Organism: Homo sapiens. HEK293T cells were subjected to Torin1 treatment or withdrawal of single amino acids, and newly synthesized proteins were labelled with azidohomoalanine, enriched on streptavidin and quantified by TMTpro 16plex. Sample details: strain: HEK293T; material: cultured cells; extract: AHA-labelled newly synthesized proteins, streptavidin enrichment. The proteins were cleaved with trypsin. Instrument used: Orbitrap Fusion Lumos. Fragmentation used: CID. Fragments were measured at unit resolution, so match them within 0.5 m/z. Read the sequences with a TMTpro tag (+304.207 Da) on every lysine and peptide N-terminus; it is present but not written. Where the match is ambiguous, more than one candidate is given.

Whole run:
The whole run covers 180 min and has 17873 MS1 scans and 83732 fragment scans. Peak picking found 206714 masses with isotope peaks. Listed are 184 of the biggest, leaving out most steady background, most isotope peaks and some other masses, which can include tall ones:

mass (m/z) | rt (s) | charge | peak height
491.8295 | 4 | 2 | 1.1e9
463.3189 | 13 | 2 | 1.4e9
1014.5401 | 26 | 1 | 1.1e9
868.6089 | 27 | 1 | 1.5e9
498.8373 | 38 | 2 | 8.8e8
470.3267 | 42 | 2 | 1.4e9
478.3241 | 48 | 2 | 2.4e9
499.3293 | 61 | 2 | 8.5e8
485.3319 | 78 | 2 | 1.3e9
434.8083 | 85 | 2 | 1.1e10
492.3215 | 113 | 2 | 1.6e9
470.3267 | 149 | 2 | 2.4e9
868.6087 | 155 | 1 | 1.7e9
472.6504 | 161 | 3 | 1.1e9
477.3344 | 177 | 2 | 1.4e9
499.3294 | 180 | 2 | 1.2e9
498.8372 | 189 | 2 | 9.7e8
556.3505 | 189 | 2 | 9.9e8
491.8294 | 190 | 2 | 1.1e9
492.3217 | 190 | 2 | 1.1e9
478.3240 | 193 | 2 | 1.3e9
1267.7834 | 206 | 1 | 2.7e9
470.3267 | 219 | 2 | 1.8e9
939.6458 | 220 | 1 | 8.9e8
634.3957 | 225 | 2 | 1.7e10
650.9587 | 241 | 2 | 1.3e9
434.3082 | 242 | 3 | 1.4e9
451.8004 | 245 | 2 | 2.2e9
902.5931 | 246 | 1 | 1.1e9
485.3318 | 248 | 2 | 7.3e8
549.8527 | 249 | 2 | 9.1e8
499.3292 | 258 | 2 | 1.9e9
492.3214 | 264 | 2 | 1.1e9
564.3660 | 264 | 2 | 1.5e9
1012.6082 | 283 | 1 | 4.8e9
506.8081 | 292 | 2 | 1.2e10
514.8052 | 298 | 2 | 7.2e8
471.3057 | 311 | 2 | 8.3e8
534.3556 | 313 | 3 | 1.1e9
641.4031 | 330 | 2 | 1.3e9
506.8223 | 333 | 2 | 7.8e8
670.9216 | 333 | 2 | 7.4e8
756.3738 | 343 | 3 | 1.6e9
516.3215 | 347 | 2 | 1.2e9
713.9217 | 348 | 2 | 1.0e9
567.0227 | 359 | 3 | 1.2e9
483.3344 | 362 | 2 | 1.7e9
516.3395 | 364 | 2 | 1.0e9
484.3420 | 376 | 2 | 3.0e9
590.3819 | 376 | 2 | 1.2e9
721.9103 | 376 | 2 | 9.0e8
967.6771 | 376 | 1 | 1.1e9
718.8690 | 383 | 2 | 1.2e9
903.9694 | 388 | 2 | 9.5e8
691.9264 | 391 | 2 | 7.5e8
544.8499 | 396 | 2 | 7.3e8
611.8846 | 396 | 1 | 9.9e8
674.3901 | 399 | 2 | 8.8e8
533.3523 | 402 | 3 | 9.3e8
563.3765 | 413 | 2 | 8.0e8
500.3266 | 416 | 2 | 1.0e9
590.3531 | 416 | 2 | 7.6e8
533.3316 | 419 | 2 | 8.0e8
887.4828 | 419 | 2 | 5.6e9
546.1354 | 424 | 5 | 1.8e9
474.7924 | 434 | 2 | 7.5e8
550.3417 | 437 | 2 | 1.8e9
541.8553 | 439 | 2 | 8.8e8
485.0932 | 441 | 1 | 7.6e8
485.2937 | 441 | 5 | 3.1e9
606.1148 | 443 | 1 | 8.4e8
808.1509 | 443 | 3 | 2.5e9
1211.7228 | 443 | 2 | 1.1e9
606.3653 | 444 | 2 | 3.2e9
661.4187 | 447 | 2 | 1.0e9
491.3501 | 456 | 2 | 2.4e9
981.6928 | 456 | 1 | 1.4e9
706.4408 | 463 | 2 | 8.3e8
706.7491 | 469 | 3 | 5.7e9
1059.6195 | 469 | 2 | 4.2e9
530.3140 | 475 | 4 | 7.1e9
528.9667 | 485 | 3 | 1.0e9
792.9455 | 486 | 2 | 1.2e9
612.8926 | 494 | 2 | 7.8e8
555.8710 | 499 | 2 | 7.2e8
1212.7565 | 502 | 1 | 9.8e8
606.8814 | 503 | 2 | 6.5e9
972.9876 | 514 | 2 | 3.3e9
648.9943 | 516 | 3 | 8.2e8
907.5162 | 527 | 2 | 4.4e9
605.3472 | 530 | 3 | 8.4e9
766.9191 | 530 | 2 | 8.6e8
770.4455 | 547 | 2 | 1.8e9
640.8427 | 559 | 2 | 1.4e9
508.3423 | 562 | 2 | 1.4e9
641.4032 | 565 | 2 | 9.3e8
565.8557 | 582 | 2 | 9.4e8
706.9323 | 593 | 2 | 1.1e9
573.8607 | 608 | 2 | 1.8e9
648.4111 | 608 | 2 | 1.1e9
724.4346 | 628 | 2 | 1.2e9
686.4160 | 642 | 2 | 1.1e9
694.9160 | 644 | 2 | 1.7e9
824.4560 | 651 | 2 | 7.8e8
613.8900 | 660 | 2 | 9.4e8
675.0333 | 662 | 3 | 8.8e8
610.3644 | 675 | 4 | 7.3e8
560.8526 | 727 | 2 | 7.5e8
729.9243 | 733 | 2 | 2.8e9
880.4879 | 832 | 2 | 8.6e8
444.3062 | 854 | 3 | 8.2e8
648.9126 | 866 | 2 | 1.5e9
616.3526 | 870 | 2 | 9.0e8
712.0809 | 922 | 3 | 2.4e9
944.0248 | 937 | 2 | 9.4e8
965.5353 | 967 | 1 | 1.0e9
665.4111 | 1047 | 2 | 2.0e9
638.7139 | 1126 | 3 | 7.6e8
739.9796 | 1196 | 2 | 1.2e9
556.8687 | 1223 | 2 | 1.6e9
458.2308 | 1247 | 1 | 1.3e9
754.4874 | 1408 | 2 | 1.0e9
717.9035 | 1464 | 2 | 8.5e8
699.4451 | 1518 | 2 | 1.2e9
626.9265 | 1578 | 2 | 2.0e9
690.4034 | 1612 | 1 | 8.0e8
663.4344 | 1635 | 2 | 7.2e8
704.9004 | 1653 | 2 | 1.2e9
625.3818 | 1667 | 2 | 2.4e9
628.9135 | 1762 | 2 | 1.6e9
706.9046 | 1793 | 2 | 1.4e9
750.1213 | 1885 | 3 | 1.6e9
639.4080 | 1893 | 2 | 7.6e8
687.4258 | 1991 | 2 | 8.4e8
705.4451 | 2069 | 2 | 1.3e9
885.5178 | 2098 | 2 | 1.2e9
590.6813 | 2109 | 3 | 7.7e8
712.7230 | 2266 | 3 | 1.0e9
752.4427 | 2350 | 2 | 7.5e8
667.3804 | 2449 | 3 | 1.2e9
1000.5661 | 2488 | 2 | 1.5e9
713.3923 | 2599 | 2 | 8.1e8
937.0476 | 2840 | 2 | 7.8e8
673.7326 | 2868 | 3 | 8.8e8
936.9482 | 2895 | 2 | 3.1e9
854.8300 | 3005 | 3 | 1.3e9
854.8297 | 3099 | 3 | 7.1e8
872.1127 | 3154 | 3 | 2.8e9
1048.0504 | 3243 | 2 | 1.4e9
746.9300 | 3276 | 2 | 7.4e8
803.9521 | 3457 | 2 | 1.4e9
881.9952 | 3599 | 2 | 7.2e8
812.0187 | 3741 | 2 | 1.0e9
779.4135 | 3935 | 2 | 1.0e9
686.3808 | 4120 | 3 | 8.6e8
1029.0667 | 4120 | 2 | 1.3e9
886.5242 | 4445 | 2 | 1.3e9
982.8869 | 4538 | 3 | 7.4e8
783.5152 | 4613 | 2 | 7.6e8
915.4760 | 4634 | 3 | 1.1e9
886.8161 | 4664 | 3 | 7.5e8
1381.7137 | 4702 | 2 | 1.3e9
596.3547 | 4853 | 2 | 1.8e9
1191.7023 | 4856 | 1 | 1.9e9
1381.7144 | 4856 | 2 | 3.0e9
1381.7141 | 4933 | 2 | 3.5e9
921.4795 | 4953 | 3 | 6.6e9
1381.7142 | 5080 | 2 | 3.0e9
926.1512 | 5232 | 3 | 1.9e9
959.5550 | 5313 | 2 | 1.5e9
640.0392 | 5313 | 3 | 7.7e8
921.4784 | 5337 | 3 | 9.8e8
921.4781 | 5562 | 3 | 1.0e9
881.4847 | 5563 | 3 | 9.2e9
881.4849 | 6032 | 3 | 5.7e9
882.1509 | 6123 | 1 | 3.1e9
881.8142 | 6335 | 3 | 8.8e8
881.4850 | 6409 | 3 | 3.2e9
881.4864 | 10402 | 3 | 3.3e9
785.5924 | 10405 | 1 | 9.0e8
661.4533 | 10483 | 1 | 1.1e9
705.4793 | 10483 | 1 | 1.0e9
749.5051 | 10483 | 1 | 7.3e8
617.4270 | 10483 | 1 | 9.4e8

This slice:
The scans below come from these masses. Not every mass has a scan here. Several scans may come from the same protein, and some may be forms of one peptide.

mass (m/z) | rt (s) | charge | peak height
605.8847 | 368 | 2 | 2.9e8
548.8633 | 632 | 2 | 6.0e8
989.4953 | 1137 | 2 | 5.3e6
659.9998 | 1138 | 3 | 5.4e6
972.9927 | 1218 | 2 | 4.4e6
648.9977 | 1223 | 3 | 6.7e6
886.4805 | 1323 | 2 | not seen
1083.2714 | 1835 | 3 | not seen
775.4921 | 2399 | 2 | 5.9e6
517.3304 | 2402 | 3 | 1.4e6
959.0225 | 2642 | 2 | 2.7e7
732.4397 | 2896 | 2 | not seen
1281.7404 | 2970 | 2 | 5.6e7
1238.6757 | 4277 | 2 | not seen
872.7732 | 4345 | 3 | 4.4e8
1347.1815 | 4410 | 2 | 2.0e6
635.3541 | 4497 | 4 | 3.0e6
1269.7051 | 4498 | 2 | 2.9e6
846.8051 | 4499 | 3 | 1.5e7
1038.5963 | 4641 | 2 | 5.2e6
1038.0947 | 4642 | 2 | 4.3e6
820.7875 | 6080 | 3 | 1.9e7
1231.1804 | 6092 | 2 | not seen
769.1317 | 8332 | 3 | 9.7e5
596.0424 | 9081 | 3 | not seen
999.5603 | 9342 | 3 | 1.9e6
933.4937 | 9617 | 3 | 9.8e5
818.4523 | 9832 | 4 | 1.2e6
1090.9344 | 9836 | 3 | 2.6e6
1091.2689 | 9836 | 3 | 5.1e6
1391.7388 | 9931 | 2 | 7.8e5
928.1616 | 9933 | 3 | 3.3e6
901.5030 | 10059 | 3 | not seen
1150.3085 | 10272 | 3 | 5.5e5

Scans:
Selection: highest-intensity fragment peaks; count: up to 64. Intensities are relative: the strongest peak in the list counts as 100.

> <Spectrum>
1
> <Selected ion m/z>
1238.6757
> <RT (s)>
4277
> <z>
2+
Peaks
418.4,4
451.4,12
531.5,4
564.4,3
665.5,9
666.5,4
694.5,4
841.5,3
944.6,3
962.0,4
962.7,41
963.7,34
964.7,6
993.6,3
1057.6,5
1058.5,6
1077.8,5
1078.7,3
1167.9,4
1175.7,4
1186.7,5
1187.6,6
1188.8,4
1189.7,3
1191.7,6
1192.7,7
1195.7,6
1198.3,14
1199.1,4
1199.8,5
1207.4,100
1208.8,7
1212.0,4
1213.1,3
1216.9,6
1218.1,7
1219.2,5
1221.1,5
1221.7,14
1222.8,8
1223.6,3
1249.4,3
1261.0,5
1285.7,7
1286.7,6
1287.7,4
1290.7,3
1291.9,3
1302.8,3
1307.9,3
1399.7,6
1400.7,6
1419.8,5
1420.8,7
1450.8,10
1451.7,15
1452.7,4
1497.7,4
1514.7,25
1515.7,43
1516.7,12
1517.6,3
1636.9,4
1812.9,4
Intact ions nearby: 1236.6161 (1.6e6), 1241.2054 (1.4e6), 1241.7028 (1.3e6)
Ion assignments: 451.4 y1 | 564.4 y2 | 665.5 y3 | 962.7 y6 | 1077.8 y7 | 1191.7 y8 | 1290.7 y9 | 1419.8 y10 | 418.4 b1 | 531.5 b2 | 694.5 b3 | 841.5 b4 | 1057.6 b6 | 1186.7 b7 | 1285.7 b8 | 1399.7 b9 | 1514.7 b10 | 944.6 y6-H2O | 1497.7 b10-NH3 | 1078.7 y7 isotope | 1286.7 b8 isotope | 1400.7 b9 isotope
Rank 1: ILYM(+15.99)TDEVNDPSLTIK (0.99)
Source protein: Cytochrome c oxidase subunit 2 (MT-CO2, P00403)

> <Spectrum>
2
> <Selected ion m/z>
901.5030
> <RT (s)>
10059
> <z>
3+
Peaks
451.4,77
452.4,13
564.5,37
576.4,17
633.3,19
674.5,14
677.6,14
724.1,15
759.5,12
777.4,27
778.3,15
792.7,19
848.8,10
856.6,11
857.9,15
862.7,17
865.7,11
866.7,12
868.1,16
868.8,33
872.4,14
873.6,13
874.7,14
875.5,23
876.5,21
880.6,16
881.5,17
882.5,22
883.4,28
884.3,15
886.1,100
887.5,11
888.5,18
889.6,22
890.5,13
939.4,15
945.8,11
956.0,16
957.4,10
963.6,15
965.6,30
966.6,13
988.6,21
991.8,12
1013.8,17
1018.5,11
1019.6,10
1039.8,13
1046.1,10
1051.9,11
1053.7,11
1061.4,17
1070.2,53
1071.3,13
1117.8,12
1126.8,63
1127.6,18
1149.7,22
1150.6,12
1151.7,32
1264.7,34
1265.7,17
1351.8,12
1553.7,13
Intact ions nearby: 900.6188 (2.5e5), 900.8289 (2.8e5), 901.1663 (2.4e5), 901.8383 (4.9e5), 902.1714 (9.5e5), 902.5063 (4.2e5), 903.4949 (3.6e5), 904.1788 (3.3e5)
Ion assignments: 451.4 y1 | 564.5 y2 | 677.6 y3 | 792.7 y4 | 1149.7 y7 | 965.6 b6 | 1151.7 b7 | 1264.7 b8 | 1553.7 b11 | 777.4 b11++ | 882.5 b13++ | 956.0 b14++ | 1013.8 b15++ | 1126.8 b17++ | 1117.8 b17-H2O++ | 1351.8 b9 or y9 | 452.4 y1 isotope | 966.6 b6 isotope | 1150.6 y7 isotope | 1265.7 b8 isotope
Rank 1: IM(+15.99)ESLAWLSDSPLFDLIK (0.99)
Source protein: Retinoblastoma-associated protein (RB1, P06400)

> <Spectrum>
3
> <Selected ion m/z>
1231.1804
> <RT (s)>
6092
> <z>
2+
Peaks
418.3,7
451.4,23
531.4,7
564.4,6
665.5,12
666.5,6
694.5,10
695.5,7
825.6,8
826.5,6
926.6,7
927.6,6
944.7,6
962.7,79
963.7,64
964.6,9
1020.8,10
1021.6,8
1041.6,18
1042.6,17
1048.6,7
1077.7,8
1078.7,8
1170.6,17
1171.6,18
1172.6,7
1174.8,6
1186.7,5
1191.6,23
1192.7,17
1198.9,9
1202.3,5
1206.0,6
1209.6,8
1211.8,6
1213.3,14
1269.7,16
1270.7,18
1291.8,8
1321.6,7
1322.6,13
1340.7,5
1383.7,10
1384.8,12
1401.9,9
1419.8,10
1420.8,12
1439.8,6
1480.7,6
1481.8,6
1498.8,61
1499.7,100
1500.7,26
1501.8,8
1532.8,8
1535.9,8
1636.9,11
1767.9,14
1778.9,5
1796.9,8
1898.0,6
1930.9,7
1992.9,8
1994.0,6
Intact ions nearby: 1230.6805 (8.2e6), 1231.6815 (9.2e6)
Compared with scan 1, this peptide measures about 14.99 Da lighter. The peaks in common include that scan's b1, b2, b3, y1, y2, y3, y6 and y7. Shifted by that mass: that scan's b9 to 1384.8, b10 to 1499.7.
Ion assignments: 451.4 y1 | 564.4 y2 | 665.5 y3 | 962.7 y6 | 1077.7 y7 | 1192.7 y8 | 1291.8 y9 | 1420.8 y10 | 1535.9 y11 | 1636.9 y12 | 1767.9 y13 | 1930.9 y14 | 418.3 b1 | 531.4 b2 | 694.5 b3 | 825.6 b4 | 926.6 b5 | 1041.6 b6 | 1170.6 b7 | 1269.7 b8 | 1384.8 b9 | 1499.7 b10 | 1796.9 b13 | 1898.0 b14 | 944.7 y6-H2O | 1174.8 y8-H2O | 1778.9 b13-H2O | 1992.9 b15-H2O | 1500.7 b10 isotope
Rank 1: ILYMTDEVN(+0.98)DPSLTIK (0.90)
Source protein: Cytochrome c oxidase subunit 2 (MT-CO2, P00403)

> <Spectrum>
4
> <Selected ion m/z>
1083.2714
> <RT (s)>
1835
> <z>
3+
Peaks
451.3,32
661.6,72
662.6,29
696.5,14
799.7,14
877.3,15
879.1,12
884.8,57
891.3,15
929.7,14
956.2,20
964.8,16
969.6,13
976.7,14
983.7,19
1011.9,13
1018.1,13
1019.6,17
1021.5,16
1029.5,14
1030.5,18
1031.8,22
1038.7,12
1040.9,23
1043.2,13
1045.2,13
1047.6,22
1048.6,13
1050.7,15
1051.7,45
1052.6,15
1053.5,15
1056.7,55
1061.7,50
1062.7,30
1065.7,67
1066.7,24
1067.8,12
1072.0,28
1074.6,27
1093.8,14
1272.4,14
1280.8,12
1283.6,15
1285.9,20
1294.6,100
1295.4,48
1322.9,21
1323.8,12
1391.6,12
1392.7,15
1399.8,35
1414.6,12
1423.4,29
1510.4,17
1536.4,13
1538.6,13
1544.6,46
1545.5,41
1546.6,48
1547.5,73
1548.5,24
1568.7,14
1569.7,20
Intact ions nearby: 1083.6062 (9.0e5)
Ion assignments: 451.3 y1 | 661.6 y3 | 1093.8 y4 | 1322.9 y6 | 799.7 y8++ | 964.8 y12++ | 891.3 b6 | 1391.6 b11 | 696.5 b11++ | 1294.6 b19++ | 1074.6 b8-NH3 | 662.6 y3 isotope | 1323.8 y6 isotope
Rank 1: VNSTANAETQATSAFQTQKPLK (0.90)
Source protein: Retinoblastoma-associated protein (RB1, P06400)

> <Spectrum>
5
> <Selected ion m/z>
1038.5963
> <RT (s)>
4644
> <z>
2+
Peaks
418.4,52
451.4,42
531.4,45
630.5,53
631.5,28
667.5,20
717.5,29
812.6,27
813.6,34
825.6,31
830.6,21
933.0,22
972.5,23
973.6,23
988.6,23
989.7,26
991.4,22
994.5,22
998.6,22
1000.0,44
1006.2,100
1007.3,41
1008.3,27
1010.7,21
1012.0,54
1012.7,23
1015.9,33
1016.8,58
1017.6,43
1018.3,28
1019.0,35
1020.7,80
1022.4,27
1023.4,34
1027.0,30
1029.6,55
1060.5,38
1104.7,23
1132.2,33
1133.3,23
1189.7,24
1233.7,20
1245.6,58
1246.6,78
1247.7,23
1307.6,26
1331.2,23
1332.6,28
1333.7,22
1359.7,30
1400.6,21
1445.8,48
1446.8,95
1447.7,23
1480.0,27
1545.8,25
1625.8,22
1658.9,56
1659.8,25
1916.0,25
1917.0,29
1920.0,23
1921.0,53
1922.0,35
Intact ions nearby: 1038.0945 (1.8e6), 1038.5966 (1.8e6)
Ion assignments: 451.4 y1 | 667.5 y3 | 825.6 y5 | 972.5 y6 | 1245.6 y9 | 1445.8 y11 | 418.4 b1 | 531.4 b2 | 630.5 b3 | 717.5 b4 | 830.6 b5 | 1016.8 b7 | 812.6 b5-H2O | 998.6 b7-H2O | 988.6 a7 | 631.5 b3 isotope | 1017.6 b7 isotope
Rank 1: ILVSIGESFGTSEK as its M+1 isotope (0.99)
Source protein: Retinoblastoma-associated protein (RB1, P06400)

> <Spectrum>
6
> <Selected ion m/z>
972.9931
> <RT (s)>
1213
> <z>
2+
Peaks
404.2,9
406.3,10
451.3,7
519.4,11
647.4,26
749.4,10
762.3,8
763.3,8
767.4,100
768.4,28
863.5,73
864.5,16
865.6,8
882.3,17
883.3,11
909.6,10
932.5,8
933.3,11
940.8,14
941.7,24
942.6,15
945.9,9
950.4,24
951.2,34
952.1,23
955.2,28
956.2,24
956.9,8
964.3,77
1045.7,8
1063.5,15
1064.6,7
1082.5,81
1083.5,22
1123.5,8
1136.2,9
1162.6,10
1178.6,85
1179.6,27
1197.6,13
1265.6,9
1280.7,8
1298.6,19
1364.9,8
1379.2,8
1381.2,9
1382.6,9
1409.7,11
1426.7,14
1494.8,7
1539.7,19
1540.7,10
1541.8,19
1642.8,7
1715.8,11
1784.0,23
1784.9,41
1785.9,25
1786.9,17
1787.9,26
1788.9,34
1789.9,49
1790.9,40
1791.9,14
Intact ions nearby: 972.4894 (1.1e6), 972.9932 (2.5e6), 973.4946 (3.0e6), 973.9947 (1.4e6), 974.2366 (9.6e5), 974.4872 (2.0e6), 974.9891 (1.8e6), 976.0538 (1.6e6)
Ion assignments: 404.2 y3 | 767.4 y6 | 882.3 y7 | 1082.5 y9 | 1197.6 y10 | 1298.6 y11 | 1426.7 y12 | 1539.7 y13 | 406.3 b1 | 519.4 b2 | 647.4 b3 | 863.5 b5 | 950.4 b6 | 1063.5 b7 | 1178.6 b8 | 1265.6 b9 | 1541.8 b11 | 1642.8 b12 | 749.4 y6-H2O | 1280.7 y11-H2O | 1409.7 y12-NH3 | 932.5 b6-H2O | 933.3 b6-NH3 | 1045.7 b7-H2O | 964.3 prec-H2O++ | 768.4 y6 isotope | 864.5 b5 isotope | 883.3 y7 isotope | 1083.5 y9 isotope | 1179.6 b8 isotope | 1540.7 y13 isotope
Rank 1: TLQTDSIDSFETQR (0.99)
Source protein: Retinoblastoma-associated protein (RB1, P06400)

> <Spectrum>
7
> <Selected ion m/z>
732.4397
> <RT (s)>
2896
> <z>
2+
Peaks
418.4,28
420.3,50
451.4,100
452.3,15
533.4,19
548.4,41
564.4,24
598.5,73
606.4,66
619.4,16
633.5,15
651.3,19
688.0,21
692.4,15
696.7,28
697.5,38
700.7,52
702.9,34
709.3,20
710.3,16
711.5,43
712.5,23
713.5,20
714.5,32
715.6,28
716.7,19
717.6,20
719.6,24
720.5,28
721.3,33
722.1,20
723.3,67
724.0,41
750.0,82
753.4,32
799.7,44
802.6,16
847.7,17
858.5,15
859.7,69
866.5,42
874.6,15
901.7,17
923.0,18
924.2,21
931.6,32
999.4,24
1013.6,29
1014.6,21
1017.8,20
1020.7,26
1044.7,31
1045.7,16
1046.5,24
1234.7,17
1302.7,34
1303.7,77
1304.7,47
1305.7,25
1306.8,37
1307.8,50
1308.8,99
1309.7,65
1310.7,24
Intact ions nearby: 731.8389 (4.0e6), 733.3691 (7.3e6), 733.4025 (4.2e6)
Ion assignments: 451.4 y1 | 598.5 y2 | 711.5 y3 | 874.6 y4 | 931.6 y5 | 1044.7 y6 | 420.3 b1 | 533.4 b2 | 753.4 b4 | 866.5 b5 | 1013.6 b6 | 723.3 prec-H2O++ | 452.3 y1 isotope | 712.5 y3 isotope | 1014.6 b6 isotope | 1045.7 y6 isotope
Rank 1: DIGYIFK (0.99)
Source protein: Retinoblastoma-associated protein (RB1, P06400)

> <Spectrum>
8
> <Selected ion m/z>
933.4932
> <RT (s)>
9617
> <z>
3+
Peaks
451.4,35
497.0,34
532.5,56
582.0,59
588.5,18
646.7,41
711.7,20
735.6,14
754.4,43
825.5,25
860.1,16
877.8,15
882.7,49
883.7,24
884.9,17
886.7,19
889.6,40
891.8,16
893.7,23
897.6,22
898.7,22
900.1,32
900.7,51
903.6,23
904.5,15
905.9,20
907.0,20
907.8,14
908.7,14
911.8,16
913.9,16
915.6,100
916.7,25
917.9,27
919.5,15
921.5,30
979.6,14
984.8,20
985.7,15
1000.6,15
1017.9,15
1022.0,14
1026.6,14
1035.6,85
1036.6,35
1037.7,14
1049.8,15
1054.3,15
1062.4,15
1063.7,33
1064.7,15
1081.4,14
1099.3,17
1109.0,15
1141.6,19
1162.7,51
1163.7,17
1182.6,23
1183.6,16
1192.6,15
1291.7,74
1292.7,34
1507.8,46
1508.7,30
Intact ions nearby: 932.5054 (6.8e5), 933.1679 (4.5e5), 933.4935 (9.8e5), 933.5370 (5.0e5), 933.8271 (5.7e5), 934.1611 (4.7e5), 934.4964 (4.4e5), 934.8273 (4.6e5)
Ion assignments: 754.4 y7 | 825.5 y8 | 1035.6 y10 | 1182.6 y11 | 1507.8 y14 | 588.5 b3 | 735.6 b4 | 921.5 b6 | 497.0 b7++ | 1063.7 b8 | 532.5 b8++ | 1162.7 b9 | 1291.7 b10 | 882.7 b14++ | 903.6 b6-H2O | 904.5 b6-H2O isotope | 1036.6 y10 isotope | 1064.7 b8 isotope | 1163.7 b9 isotope | 1183.6 y11 isotope | 1292.7 b10 isotope | 1508.7 y14 isotope
Rank 1: IVAFADAAVEPIDFPIAPVYAASM(+15.99) (0.80) / IVAFADAAVEPIDFPIAP(+15.99)VYAASM (0.05)
Localization is not certain.
Source protein: Acetyl-CoA acetyltransferase, mitochondrial (ACAT1, P24752)

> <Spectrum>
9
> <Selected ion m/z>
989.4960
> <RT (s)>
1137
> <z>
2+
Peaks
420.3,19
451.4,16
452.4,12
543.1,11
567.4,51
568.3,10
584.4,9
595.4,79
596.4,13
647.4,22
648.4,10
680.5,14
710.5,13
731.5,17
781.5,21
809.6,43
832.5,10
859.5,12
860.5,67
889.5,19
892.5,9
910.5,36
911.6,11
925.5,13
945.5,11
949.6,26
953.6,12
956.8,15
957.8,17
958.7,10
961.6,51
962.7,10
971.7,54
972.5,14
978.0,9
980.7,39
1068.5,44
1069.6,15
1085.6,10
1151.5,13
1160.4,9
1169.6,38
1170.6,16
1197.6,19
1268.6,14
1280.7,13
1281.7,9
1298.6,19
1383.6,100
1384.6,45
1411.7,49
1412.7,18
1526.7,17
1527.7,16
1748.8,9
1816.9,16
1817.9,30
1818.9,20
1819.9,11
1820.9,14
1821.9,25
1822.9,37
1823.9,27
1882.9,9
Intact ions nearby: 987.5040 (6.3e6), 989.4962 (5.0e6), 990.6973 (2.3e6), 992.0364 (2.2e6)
Ion assignments: 451.4 y1 | 595.4 y3 | 710.5 y4 | 781.5 y5 | 910.5 y6 | 1169.6 y9 | 1298.6 y10 | 1411.7 y11 | 1526.7 y12 | 567.4 b2 | 680.5 b3 | 809.6 b4 | 953.6 b6 | 1068.5 b7 | 1197.6 b8 | 1268.6 b9 | 1383.6 b10 | 1527.7 b12 | 892.5 y6-H2O | 925.5 a6 | 980.7 prec-H2O++ | 568.3 b2 isotope | 596.4 y3 isotope | 911.6 y6 isotope | 1069.6 b7 isotope | 1170.6 y9 isotope | 1384.6 b10 isotope | 1412.7 y11 isotope
Rank 1: FDIEGSDEADGSK (0.99)
Source protein: Retinoblastoma-associated protein (RB1, P06400)

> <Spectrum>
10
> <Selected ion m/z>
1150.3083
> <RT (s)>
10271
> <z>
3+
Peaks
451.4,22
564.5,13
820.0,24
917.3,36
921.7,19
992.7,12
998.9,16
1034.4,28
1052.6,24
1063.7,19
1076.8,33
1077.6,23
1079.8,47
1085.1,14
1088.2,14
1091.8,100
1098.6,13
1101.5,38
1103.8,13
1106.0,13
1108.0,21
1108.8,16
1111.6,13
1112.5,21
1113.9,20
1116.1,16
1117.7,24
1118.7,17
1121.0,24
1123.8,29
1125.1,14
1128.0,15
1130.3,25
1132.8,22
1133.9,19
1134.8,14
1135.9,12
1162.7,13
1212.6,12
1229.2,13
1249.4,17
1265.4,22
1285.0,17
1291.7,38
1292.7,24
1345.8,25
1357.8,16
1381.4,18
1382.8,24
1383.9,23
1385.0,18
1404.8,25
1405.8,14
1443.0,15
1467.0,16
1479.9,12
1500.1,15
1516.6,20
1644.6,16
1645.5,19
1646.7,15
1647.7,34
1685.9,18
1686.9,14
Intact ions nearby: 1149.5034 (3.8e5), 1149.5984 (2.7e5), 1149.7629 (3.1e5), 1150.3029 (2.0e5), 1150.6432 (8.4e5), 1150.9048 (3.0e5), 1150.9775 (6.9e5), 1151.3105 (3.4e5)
Ion assignments: -
Rank 1: unidentified

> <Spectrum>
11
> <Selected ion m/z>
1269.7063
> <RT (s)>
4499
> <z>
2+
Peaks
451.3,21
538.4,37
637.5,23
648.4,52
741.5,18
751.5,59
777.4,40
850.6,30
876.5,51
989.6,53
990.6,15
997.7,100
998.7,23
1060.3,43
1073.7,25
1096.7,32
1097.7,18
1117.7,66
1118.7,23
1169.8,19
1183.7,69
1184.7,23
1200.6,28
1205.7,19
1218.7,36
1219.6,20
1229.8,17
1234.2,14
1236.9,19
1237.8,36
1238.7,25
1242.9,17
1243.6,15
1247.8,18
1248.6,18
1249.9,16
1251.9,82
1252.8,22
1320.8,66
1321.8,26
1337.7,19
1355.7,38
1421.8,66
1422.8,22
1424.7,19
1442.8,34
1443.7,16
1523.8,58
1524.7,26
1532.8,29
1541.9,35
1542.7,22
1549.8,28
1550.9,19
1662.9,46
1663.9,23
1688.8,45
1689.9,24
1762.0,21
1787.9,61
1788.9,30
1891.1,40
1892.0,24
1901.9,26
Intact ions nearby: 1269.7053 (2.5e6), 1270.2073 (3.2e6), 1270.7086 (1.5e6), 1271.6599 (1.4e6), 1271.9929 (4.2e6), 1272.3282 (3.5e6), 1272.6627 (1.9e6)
Ion assignments: 451.3 y1 | 538.4 y2 | 637.5 y3 | 751.5 y4 | 850.6 y5 | 997.7 y6 | 1096.7 y7 | 1183.7 y8 | 1320.8 y9 | 1421.8 y10 | 1549.8 y11 | 1662.9 y12 | 1762.0 y13 | 1891.1 y14 | 1060.3 y16++ | 648.4 b3 | 777.4 b4 | 876.5 b5 | 989.6 b6 | 1117.7 b7 | 1218.7 b8 | 1355.7 b9 | 1442.8 b10 | 1541.9 b11 | 1688.8 b12 | 1787.9 b13 | 1532.8 y11-NH3 | 1200.6 b8-H2O | 1337.7 b9-H2O | 1424.7 b10-H2O | 990.6 b6 isotope | 998.7 y6 isotope | 1097.7 y7 isotope | 1118.7 b7 isotope | 1184.7 y8 isotope | 1219.6 b8 isotope | 1321.8 y9 isotope | 1422.8 y10 isotope | 1443.7 b10 isotope | 1542.7 b11 isotope | 1550.9 y11 isotope | 1663.9 y12 isotope | 1689.9 b12 isotope | 1788.9 b13 isotope | 1892.0 y14 isotope
Rank 1: DLDEVLQTHSVFVNVSK (0.99)
Source protein: Ribosome maturation protein SBDS (SBDS, Q9Y3A5)

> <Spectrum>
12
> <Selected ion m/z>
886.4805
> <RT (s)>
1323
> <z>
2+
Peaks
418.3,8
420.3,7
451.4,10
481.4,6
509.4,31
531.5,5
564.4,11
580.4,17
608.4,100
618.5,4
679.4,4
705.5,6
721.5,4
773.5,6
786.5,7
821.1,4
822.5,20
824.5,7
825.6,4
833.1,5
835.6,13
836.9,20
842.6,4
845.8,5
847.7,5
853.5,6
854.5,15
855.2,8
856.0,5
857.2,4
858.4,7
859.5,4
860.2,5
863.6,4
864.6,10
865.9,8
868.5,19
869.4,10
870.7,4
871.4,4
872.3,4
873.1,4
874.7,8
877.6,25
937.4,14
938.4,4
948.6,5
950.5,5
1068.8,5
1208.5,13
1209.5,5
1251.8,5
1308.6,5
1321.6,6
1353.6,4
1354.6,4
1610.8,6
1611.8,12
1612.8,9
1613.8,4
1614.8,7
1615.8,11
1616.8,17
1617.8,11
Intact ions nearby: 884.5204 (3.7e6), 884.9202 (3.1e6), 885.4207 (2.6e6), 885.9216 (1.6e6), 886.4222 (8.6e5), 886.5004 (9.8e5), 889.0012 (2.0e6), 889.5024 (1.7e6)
Ion assignments: 451.4 y1 | 564.4 y2 | 835.6 y5 | 418.3 y5++ | 950.5 y6 | 420.3 b1 | 822.5 b5 | 937.4 b6 | 1208.5 b9 | 1321.6 b10 | 877.6 prec-H2O++ | 938.4 b6 isotope | 1209.5 b9 isotope
Rank 1: DSLSDDGVDLK (0.99)
Source protein: Tyrosine-protein kinase Lyn (LYN, P07948)

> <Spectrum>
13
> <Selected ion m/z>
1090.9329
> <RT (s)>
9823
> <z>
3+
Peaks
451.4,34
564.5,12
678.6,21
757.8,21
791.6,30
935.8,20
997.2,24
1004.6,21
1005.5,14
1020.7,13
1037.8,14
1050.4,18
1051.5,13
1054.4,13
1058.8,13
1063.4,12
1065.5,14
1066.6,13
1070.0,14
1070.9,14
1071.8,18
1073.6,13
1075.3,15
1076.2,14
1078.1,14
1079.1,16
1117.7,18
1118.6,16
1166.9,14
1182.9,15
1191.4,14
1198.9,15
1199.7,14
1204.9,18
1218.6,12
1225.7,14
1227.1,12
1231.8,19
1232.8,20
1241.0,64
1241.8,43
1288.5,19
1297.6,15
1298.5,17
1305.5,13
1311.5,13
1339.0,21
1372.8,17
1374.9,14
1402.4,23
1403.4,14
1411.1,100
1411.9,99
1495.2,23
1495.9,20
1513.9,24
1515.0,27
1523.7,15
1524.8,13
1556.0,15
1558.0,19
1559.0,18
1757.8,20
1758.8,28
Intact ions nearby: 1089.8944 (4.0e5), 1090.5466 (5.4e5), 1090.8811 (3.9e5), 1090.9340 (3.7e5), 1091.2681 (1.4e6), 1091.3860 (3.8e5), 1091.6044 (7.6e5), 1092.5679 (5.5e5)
Ion assignments: 451.4 y1 | 564.5 y2 | 678.6 y3 | 791.6 y4 | 1004.6 y6 | 1117.7 y7 | 1513.9 y10 | 757.8 y10++ | 935.8 b6 | 1050.4 b7 | 1523.7 b12 | 1757.8 b14 | 1191.4 b19++ | 1241.0 b20++ | 1297.6 b21++ | 1411.1 b23++ | 1058.8 y16-H2O++ | 1231.8 b20-H2O++ | 1005.5 y6 isotope | 1051.5 b7 isotope | 1515.0 y10 isotope | 1524.8 b12 isotope
Rank 1: STSQNLDSGTDLSFPWILNVLNLK (0.90)
Source protein: Retinoblastoma-associated protein (RB1, P06400)

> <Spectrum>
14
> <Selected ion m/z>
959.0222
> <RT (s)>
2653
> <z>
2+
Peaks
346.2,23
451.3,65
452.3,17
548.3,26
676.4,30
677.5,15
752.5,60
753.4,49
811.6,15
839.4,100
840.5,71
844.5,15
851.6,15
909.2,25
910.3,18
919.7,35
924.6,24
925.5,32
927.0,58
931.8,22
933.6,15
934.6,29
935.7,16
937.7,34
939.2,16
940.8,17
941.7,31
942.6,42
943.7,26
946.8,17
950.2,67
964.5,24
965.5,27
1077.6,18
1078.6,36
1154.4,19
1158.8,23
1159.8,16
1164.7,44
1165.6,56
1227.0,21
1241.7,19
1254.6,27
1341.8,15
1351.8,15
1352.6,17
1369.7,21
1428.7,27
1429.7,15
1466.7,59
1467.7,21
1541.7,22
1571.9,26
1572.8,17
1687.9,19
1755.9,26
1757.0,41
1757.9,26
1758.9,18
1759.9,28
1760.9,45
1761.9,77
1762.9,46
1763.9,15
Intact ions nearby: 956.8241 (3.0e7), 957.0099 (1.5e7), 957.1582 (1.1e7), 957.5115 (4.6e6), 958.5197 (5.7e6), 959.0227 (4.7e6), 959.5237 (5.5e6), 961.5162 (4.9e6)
Ion assignments: 346.2 y3 | 844.5 y8 | 1254.6 y12 | 1341.8 y13 | 1428.7 y14 | 1541.7 y15 | 1571.9 b13 | 942.6 b7-H2O | 548.3 a3 | 950.2 prec-H2O++ | 943.7 b7-H2O isotope | 1429.7 y14 isotope | 1572.8 b13 isotope
Rank 1: ALSSPAELQAAIDGNR (0.75)
Source protein: AT-rich interactive domain-containing protein 3B (ARID3B, Q8IVW6), if the peptide is right

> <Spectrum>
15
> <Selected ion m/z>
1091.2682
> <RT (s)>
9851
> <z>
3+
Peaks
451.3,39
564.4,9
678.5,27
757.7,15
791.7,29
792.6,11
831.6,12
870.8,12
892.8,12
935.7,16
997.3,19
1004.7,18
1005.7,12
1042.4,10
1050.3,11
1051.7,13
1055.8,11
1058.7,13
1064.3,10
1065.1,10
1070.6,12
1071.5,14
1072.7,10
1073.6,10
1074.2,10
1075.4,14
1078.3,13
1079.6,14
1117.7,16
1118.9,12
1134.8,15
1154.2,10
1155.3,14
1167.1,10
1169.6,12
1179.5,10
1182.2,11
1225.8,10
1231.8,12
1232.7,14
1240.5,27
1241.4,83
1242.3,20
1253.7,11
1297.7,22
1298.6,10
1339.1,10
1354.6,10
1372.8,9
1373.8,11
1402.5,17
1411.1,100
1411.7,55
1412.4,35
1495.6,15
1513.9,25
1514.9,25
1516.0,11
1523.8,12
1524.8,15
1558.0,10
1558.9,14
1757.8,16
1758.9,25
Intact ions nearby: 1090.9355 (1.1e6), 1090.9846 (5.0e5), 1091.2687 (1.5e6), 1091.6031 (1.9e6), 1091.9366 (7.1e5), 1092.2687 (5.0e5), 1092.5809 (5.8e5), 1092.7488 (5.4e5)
Ion assignments: 451.3 y1 | 564.4 y2 | 678.5 y3 | 791.7 y4 | 1004.7 y6 | 1117.7 y7 | 1513.9 y10 | 757.7 y10++ | 1524.8 b12 | 1758.9 b14 | 1078.3 b17++ | 1134.8 b18++ | 1241.4 b20++ | 1297.7 b21++ | 1354.6 b22++ | 1411.1 b23++ | 1058.7 y16-H2O++ | 792.6 y4 isotope | 1005.7 y6 isotope | 1118.9 y7 isotope | 1514.9 y10 isotope
Rank 1: STSQN(+0.98)LDSGTDLSFPWILNVLNLK (0.35) / STSQ(+0.98)NLDSGTDLSFPWILNVLNLK (0.25)
Localization is not certain.
Source protein: Retinoblastoma-associated protein (RB1, P06400), if the peptide is right

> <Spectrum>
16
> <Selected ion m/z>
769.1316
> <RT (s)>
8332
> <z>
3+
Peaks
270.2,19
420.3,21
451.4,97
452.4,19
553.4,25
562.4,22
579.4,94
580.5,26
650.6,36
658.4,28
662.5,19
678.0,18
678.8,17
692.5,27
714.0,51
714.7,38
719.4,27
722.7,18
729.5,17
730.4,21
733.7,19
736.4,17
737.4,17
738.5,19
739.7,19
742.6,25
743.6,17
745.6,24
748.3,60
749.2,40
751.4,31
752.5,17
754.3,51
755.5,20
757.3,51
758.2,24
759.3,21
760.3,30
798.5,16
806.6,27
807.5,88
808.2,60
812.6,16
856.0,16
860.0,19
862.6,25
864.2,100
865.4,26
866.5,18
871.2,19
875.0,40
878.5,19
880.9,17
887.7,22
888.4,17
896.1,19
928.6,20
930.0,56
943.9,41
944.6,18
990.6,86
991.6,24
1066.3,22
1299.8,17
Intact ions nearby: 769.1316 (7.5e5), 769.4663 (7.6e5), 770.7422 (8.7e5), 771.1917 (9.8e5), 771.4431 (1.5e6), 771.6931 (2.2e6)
Ion assignments: 451.4 y1 | 579.4 y2 | 692.5 y3 | 878.5 y5 | 658.4 y9++ | 722.7 y10++ | 662.5 b3 | 862.6 b5 | 990.6 b6 | 1299.8 b9 | 650.6 b9++ | 714.7 b10++ | 807.5 b12++ | 864.2 b13++ | 562.4 y2-NH3 | 798.5 b12-H2O++ | 452.4 y1 isotope | 580.5 y2 isotope | 991.6 b6 isotope
Rank 1: MLLSLQPVLQDAIQK (0.99)
Source protein: Mediator of RNA polymerase II transcription subunit 13 (MED13, Q9UHV7)

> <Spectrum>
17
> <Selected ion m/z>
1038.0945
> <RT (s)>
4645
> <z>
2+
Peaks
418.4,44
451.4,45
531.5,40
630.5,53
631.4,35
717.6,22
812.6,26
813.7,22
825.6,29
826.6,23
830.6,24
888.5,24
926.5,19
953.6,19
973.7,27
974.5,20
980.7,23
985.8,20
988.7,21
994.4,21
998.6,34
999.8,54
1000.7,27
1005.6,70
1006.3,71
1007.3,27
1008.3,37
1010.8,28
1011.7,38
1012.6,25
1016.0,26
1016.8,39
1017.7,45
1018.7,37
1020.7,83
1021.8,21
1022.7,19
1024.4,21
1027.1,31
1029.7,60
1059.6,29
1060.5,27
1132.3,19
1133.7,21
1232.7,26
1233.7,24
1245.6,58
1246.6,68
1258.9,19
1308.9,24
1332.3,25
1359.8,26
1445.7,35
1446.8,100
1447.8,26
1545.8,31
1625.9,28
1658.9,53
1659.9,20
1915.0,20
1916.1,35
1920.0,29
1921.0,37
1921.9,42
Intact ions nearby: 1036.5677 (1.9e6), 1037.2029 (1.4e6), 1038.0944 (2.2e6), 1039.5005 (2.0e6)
Ion assignments: 451.4 y1 | 825.6 y5 | 1059.6 y7 | 1245.6 y9 | 1445.7 y11 | 418.4 b1 | 531.5 b2 | 630.5 b3 | 717.6 b4 | 830.6 b5 | 1016.8 b7 | 812.6 b5-H2O | 998.6 b7-H2O | 1232.7 b9-H2O | 988.7 a7 | 1233.7 b9-H2O isotope
Rank 1: ILVSIGESFGTSEK (0.99)
Source protein: Retinoblastoma-associated protein (RB1, P06400)

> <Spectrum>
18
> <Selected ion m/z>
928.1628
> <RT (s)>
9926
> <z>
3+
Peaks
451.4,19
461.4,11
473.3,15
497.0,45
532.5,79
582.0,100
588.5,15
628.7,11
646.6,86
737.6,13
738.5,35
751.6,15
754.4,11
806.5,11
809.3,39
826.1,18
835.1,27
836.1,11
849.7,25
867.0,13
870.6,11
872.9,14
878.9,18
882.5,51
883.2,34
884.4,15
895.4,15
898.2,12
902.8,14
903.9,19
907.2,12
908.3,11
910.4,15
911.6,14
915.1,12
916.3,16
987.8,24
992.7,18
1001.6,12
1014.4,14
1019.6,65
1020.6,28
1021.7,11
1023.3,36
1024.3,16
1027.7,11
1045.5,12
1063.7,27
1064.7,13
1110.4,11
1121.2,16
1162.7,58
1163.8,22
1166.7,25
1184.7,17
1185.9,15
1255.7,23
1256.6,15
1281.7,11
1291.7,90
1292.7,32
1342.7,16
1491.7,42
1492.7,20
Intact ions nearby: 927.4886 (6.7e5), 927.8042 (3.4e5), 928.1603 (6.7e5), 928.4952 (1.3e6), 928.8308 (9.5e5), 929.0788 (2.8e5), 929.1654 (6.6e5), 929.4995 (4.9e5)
Ion assignments: 738.5 y7 | 809.3 y8 | 1019.6 y10 | 1166.7 y11 | 1281.7 y12 | 1491.7 y14 | 588.5 b3 | 806.5 b5 | 992.7 b7 | 497.0 b7++ | 1063.7 b8 | 532.5 b8++ | 1162.7 b9 | 582.0 b9++ | 1291.7 b10 | 646.6 b10++ | 751.6 b12++ | 882.5 b14++ | 987.8 b16++ | 1023.3 b17++ | 1121.2 b19++ | 1045.5 b8-H2O | 1020.6 y10 isotope | 1064.7 b8 isotope | 1163.8 b9 isotope | 1292.7 b10 isotope | 1492.7 y14 isotope
Rank 1: IVAFADAAVEPIDFPIAPVYAASM (0.90)
Source protein: Acetyl-CoA acetyltransferase, mitochondrial (ACAT1, P24752)

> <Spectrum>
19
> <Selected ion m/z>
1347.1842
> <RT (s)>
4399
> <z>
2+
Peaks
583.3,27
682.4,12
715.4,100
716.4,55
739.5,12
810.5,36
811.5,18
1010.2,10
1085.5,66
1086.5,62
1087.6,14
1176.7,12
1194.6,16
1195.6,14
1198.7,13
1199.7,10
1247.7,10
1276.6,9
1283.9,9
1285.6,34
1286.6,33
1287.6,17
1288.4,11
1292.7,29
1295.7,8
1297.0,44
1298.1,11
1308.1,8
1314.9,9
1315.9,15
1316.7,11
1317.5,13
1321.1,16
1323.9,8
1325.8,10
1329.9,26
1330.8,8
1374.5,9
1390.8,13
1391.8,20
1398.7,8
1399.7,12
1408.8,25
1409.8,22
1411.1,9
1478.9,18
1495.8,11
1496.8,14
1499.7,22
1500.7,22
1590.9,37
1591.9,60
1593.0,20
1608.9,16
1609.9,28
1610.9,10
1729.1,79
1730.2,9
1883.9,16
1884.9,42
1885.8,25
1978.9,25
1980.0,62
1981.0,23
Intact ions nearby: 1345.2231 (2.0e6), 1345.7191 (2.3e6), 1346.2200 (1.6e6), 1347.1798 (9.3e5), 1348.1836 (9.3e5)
Ion assignments: 715.4 y6 | 1085.5 y10 | 1198.7 y11 | 1285.6 y12 | 1398.7 y13 | 1499.7 y14 | 1883.9 y18 | 583.3 b2 | 682.4 b3 | 739.5 b4 | 810.5 b5 | 1194.6 b9 | 1295.7 b10 | 1408.8 b11 | 1495.8 b12 | 1608.9 b13 | 1978.9 b17 | 1176.7 b9-H2O | 1390.8 b11-H2O | 1590.9 b13-H2O | 716.4 y6 isotope | 811.5 b5 isotope | 1195.6 b9 isotope | 1199.7 y11 isotope | 1286.6 y12 isotope | 1409.8 b11 isotope | 1500.7 y14 isotope
Rank 1: YDVGAPSSITISLPGTDPQDAER (0.90)
Source protein: Transmembrane protein 115 (TMEM115, Q12893)

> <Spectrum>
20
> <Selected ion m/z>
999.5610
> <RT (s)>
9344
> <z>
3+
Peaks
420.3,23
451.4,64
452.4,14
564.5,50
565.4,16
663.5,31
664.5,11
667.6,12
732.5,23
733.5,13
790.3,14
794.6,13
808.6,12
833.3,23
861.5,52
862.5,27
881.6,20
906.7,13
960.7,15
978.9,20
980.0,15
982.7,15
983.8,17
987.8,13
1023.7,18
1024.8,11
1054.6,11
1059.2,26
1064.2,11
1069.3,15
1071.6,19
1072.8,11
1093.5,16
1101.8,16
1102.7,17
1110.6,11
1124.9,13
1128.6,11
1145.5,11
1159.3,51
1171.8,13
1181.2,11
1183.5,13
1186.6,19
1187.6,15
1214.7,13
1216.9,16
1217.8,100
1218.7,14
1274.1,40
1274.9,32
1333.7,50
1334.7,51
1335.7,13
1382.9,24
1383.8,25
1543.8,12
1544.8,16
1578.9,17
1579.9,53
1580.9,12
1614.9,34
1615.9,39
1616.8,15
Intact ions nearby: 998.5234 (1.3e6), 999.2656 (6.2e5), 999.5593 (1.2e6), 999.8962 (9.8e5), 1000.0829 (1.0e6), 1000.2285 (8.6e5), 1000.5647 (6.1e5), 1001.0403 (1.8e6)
Ion assignments: 451.4 y1 | 564.5 y2 | 663.5 y3 | 794.6 y4 | 881.6 y5 | 1023.7 y7 | 1382.9 y10 | 732.5 b5 | 861.5 b6 | 1071.6 b8 | 1333.7 b10 | 667.6 b10++ | 1543.8 b12 | 1614.9 b13 | 987.8 b16++ | 1274.1 b22++ | 1186.6 b9 or y8 | 452.4 y1 isotope | 565.4 y2 isotope | 664.5 y3 isotope | 733.5 b5 isotope | 862.5 b6 isotope | 1024.8 y7 isotope | 1334.7 b10 isotope | 1383.8 y10 isotope | 1615.9 b13 isotope
Rank 1: ADAAVEPIDFPIAPVYAASMVLK (0.99)
Source protein: Acetyl-CoA acetyltransferase, mitochondrial (ACAT1, P24752)

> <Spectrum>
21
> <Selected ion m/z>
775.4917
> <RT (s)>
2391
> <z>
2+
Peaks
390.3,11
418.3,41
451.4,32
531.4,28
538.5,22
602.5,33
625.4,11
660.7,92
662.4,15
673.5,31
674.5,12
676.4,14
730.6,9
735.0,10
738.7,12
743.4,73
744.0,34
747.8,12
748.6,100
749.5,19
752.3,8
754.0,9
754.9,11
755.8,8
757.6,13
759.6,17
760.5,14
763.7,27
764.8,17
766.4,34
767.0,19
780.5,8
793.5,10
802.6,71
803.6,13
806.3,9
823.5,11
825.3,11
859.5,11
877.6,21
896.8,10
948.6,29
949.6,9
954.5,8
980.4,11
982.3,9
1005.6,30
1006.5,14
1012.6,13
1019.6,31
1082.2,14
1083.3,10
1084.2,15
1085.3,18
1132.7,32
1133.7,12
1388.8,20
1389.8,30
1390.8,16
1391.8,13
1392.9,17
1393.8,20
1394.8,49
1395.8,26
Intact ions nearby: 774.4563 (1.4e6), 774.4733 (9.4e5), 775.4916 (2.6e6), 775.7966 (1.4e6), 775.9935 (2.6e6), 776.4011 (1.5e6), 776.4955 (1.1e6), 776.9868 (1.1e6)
Ion assignments: 451.4 y1 | 538.5 y2 | 748.6 y4 | 877.6 y5 | 948.6 y6 | 1019.6 y7 | 1132.7 y8 | 418.3 b1 | 531.4 b2 | 602.5 b3 | 673.5 b4 | 802.6 b5 | 1012.6 b7 | 390.3 a1 | 766.4 prec-H2O++ | 674.5 b4 isotope | 749.5 y4 isotope | 803.6 b5 isotope | 949.6 y6 isotope | 1133.7 y8 isotope
Rank 1: LLAAEPLSK (0.99)
Source protein: Procollagen galactosyltransferase 1 (COLGALT1, Q8NBJ5)

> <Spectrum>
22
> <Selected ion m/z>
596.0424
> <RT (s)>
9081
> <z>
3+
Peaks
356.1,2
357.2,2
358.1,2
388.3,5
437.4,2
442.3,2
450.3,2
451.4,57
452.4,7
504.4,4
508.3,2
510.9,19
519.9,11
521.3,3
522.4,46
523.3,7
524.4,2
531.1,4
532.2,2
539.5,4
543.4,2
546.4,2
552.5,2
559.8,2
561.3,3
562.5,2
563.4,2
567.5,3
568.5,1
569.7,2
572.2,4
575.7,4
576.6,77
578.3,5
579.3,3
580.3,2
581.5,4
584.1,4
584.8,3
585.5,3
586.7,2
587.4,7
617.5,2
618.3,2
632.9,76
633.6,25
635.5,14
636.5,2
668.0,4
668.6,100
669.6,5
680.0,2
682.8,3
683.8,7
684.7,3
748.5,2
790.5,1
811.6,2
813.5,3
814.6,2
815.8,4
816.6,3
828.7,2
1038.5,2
Ion assignments: 451.4 y1 | 522.4 y2 | 635.5 y3 | 519.9 b6++ | 576.6 b7++ | 632.9 b8++ | 668.6 b9++ | 504.4 y2-H2O | 510.9 b6-H2O++ | 452.4 y1 isotope | 523.3 y2 isotope | 636.5 y3 isotope
Rank 1: VSWITFLLAK (0.99)
Source protein: Retinoblastoma-associated protein (RB1, P06400)

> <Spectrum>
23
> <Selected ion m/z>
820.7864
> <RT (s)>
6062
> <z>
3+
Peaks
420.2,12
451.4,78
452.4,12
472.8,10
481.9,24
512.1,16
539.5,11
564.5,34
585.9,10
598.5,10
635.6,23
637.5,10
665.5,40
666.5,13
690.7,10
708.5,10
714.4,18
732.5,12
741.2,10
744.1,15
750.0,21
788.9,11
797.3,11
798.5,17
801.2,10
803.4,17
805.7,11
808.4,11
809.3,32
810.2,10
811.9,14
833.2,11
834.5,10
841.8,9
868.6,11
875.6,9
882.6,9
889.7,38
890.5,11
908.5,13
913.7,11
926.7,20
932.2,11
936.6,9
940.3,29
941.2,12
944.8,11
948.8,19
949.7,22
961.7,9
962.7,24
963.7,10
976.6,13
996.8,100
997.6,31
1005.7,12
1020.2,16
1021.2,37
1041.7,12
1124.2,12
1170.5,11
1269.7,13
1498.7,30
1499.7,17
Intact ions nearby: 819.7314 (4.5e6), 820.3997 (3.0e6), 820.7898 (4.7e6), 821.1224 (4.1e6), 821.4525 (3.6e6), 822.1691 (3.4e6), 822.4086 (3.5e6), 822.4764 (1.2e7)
Compared with scan 3, the neutral mass is about 1.01 Da lighter. The peaks in common include that scan's b5, b6, b8, y1, y2, y3 and y6.
Ion assignments: 451.4 y1 | 564.5 y2 | 665.5 y3 | 962.7 y6 | 481.9 y6++ | 539.5 y7++ | 926.7 b5 | 1041.7 b6 | 1269.7 b8 | 635.6 b8++ | 1498.7 b10 | 750.0 b10++ | 798.5 b11++ | 1005.7 b15++ | 908.5 b5-H2O | 741.2 b10-H2O++ | 833.2 b12-H2O++ | 889.7 b13-H2O++ | 940.3 b14-H2O++ | 996.8 b15-H2O++ | 452.4 y1 isotope | 963.7 y6 isotope | 1499.7 b10 isotope
Rank 1: ILYMTDEVNDPSLTIK (0.99)
Source protein: Cytochrome c oxidase subunit 2 (MT-CO2, P00403)

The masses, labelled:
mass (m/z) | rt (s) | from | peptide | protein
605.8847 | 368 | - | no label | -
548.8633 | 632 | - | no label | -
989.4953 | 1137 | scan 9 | FDIEGSDEADGSK | RB1
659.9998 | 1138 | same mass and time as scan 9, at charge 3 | FDIEGSDEADGSK | RB1
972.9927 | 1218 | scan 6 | TLQTDSIDSFETQR | RB1
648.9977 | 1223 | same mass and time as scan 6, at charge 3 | TLQTDSIDSFETQR | RB1
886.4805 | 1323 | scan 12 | DSLSDDGVDLK | LYN
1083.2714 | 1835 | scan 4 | VNSTANAETQATSAFQTQKPLK | RB1
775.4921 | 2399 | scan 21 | LLAAEPLSK | COLGALT1
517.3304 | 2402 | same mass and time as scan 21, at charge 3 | LLAAEPLSK | COLGALT1
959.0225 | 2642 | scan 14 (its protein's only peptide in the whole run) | ALSSPAELQAAIDGNR (uncertain) | ARID3B, if the peptide is right (rests on one peptide)
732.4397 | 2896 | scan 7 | DIGYIFK | RB1
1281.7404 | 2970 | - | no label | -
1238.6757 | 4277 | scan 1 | ILYM(+15.99)TDEVNDPSLTIK | MT-CO2
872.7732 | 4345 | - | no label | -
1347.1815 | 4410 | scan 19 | YDVGAPSSITISLPGTDPQDAER | TMEM115
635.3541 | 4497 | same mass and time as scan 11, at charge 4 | DLDEVLQTHSVFVNVSK | SBDS
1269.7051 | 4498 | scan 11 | DLDEVLQTHSVFVNVSK | SBDS
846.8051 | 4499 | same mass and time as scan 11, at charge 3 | DLDEVLQTHSVFVNVSK | SBDS
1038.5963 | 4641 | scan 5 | ILVSIGESFGTSEK as its M+1 isotope | RB1
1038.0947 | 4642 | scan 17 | ILVSIGESFGTSEK | RB1
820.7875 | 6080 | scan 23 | ILYMTDEVNDPSLTIK | MT-CO2
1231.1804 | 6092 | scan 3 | ILYMTDEVN(+0.98)DPSLTIK | MT-CO2
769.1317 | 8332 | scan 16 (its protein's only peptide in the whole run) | MLLSLQPVLQDAIQK | MED13 (rests on one peptide)
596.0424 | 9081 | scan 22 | VSWITFLLAK | RB1
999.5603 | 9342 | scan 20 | ADAAVEPIDFPIAPVYAASMVLK | ACAT1
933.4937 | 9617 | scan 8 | IVAFADAAVEPIDFPIAPVYAASM(+15.99) (site uncertain) | ACAT1
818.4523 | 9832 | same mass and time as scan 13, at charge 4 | STSQNLDSGTDLSFPWILNVLNLK | RB1
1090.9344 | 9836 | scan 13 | STSQNLDSGTDLSFPWILNVLNLK | RB1
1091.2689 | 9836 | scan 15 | STSQN(+0.98)LDSGTDLSFPWILNVLNLK (only a guess) | RB1, if the peptide is right
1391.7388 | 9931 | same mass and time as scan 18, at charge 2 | IVAFADAAVEPIDFPIAPVYAASM | ACAT1
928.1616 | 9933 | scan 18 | IVAFADAAVEPIDFPIAPVYAASM | ACAT1
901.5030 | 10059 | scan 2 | IM(+15.99)ESLAWLSDSPLFDLIK | RB1
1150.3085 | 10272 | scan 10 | no label | -

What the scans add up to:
- Scans 2, 4, 5, 6, 7, 9, 13, 17 and 22: 8 peptides of Retinoblastoma-associated protein (RB1, P06400). These scans cover residues 193-202, 342-355, 421-427, 501-524, 557-574, 622-643, 831-844 and 877-889 of its 928 residues. Scan 15 may belong here too.
- Scans 8, 18 and 20: 2 peptides of Acetyl-CoA acetyltransferase, mitochondrial (ACAT1, P24752). These scans cover residues 312-338 of its 427 residues.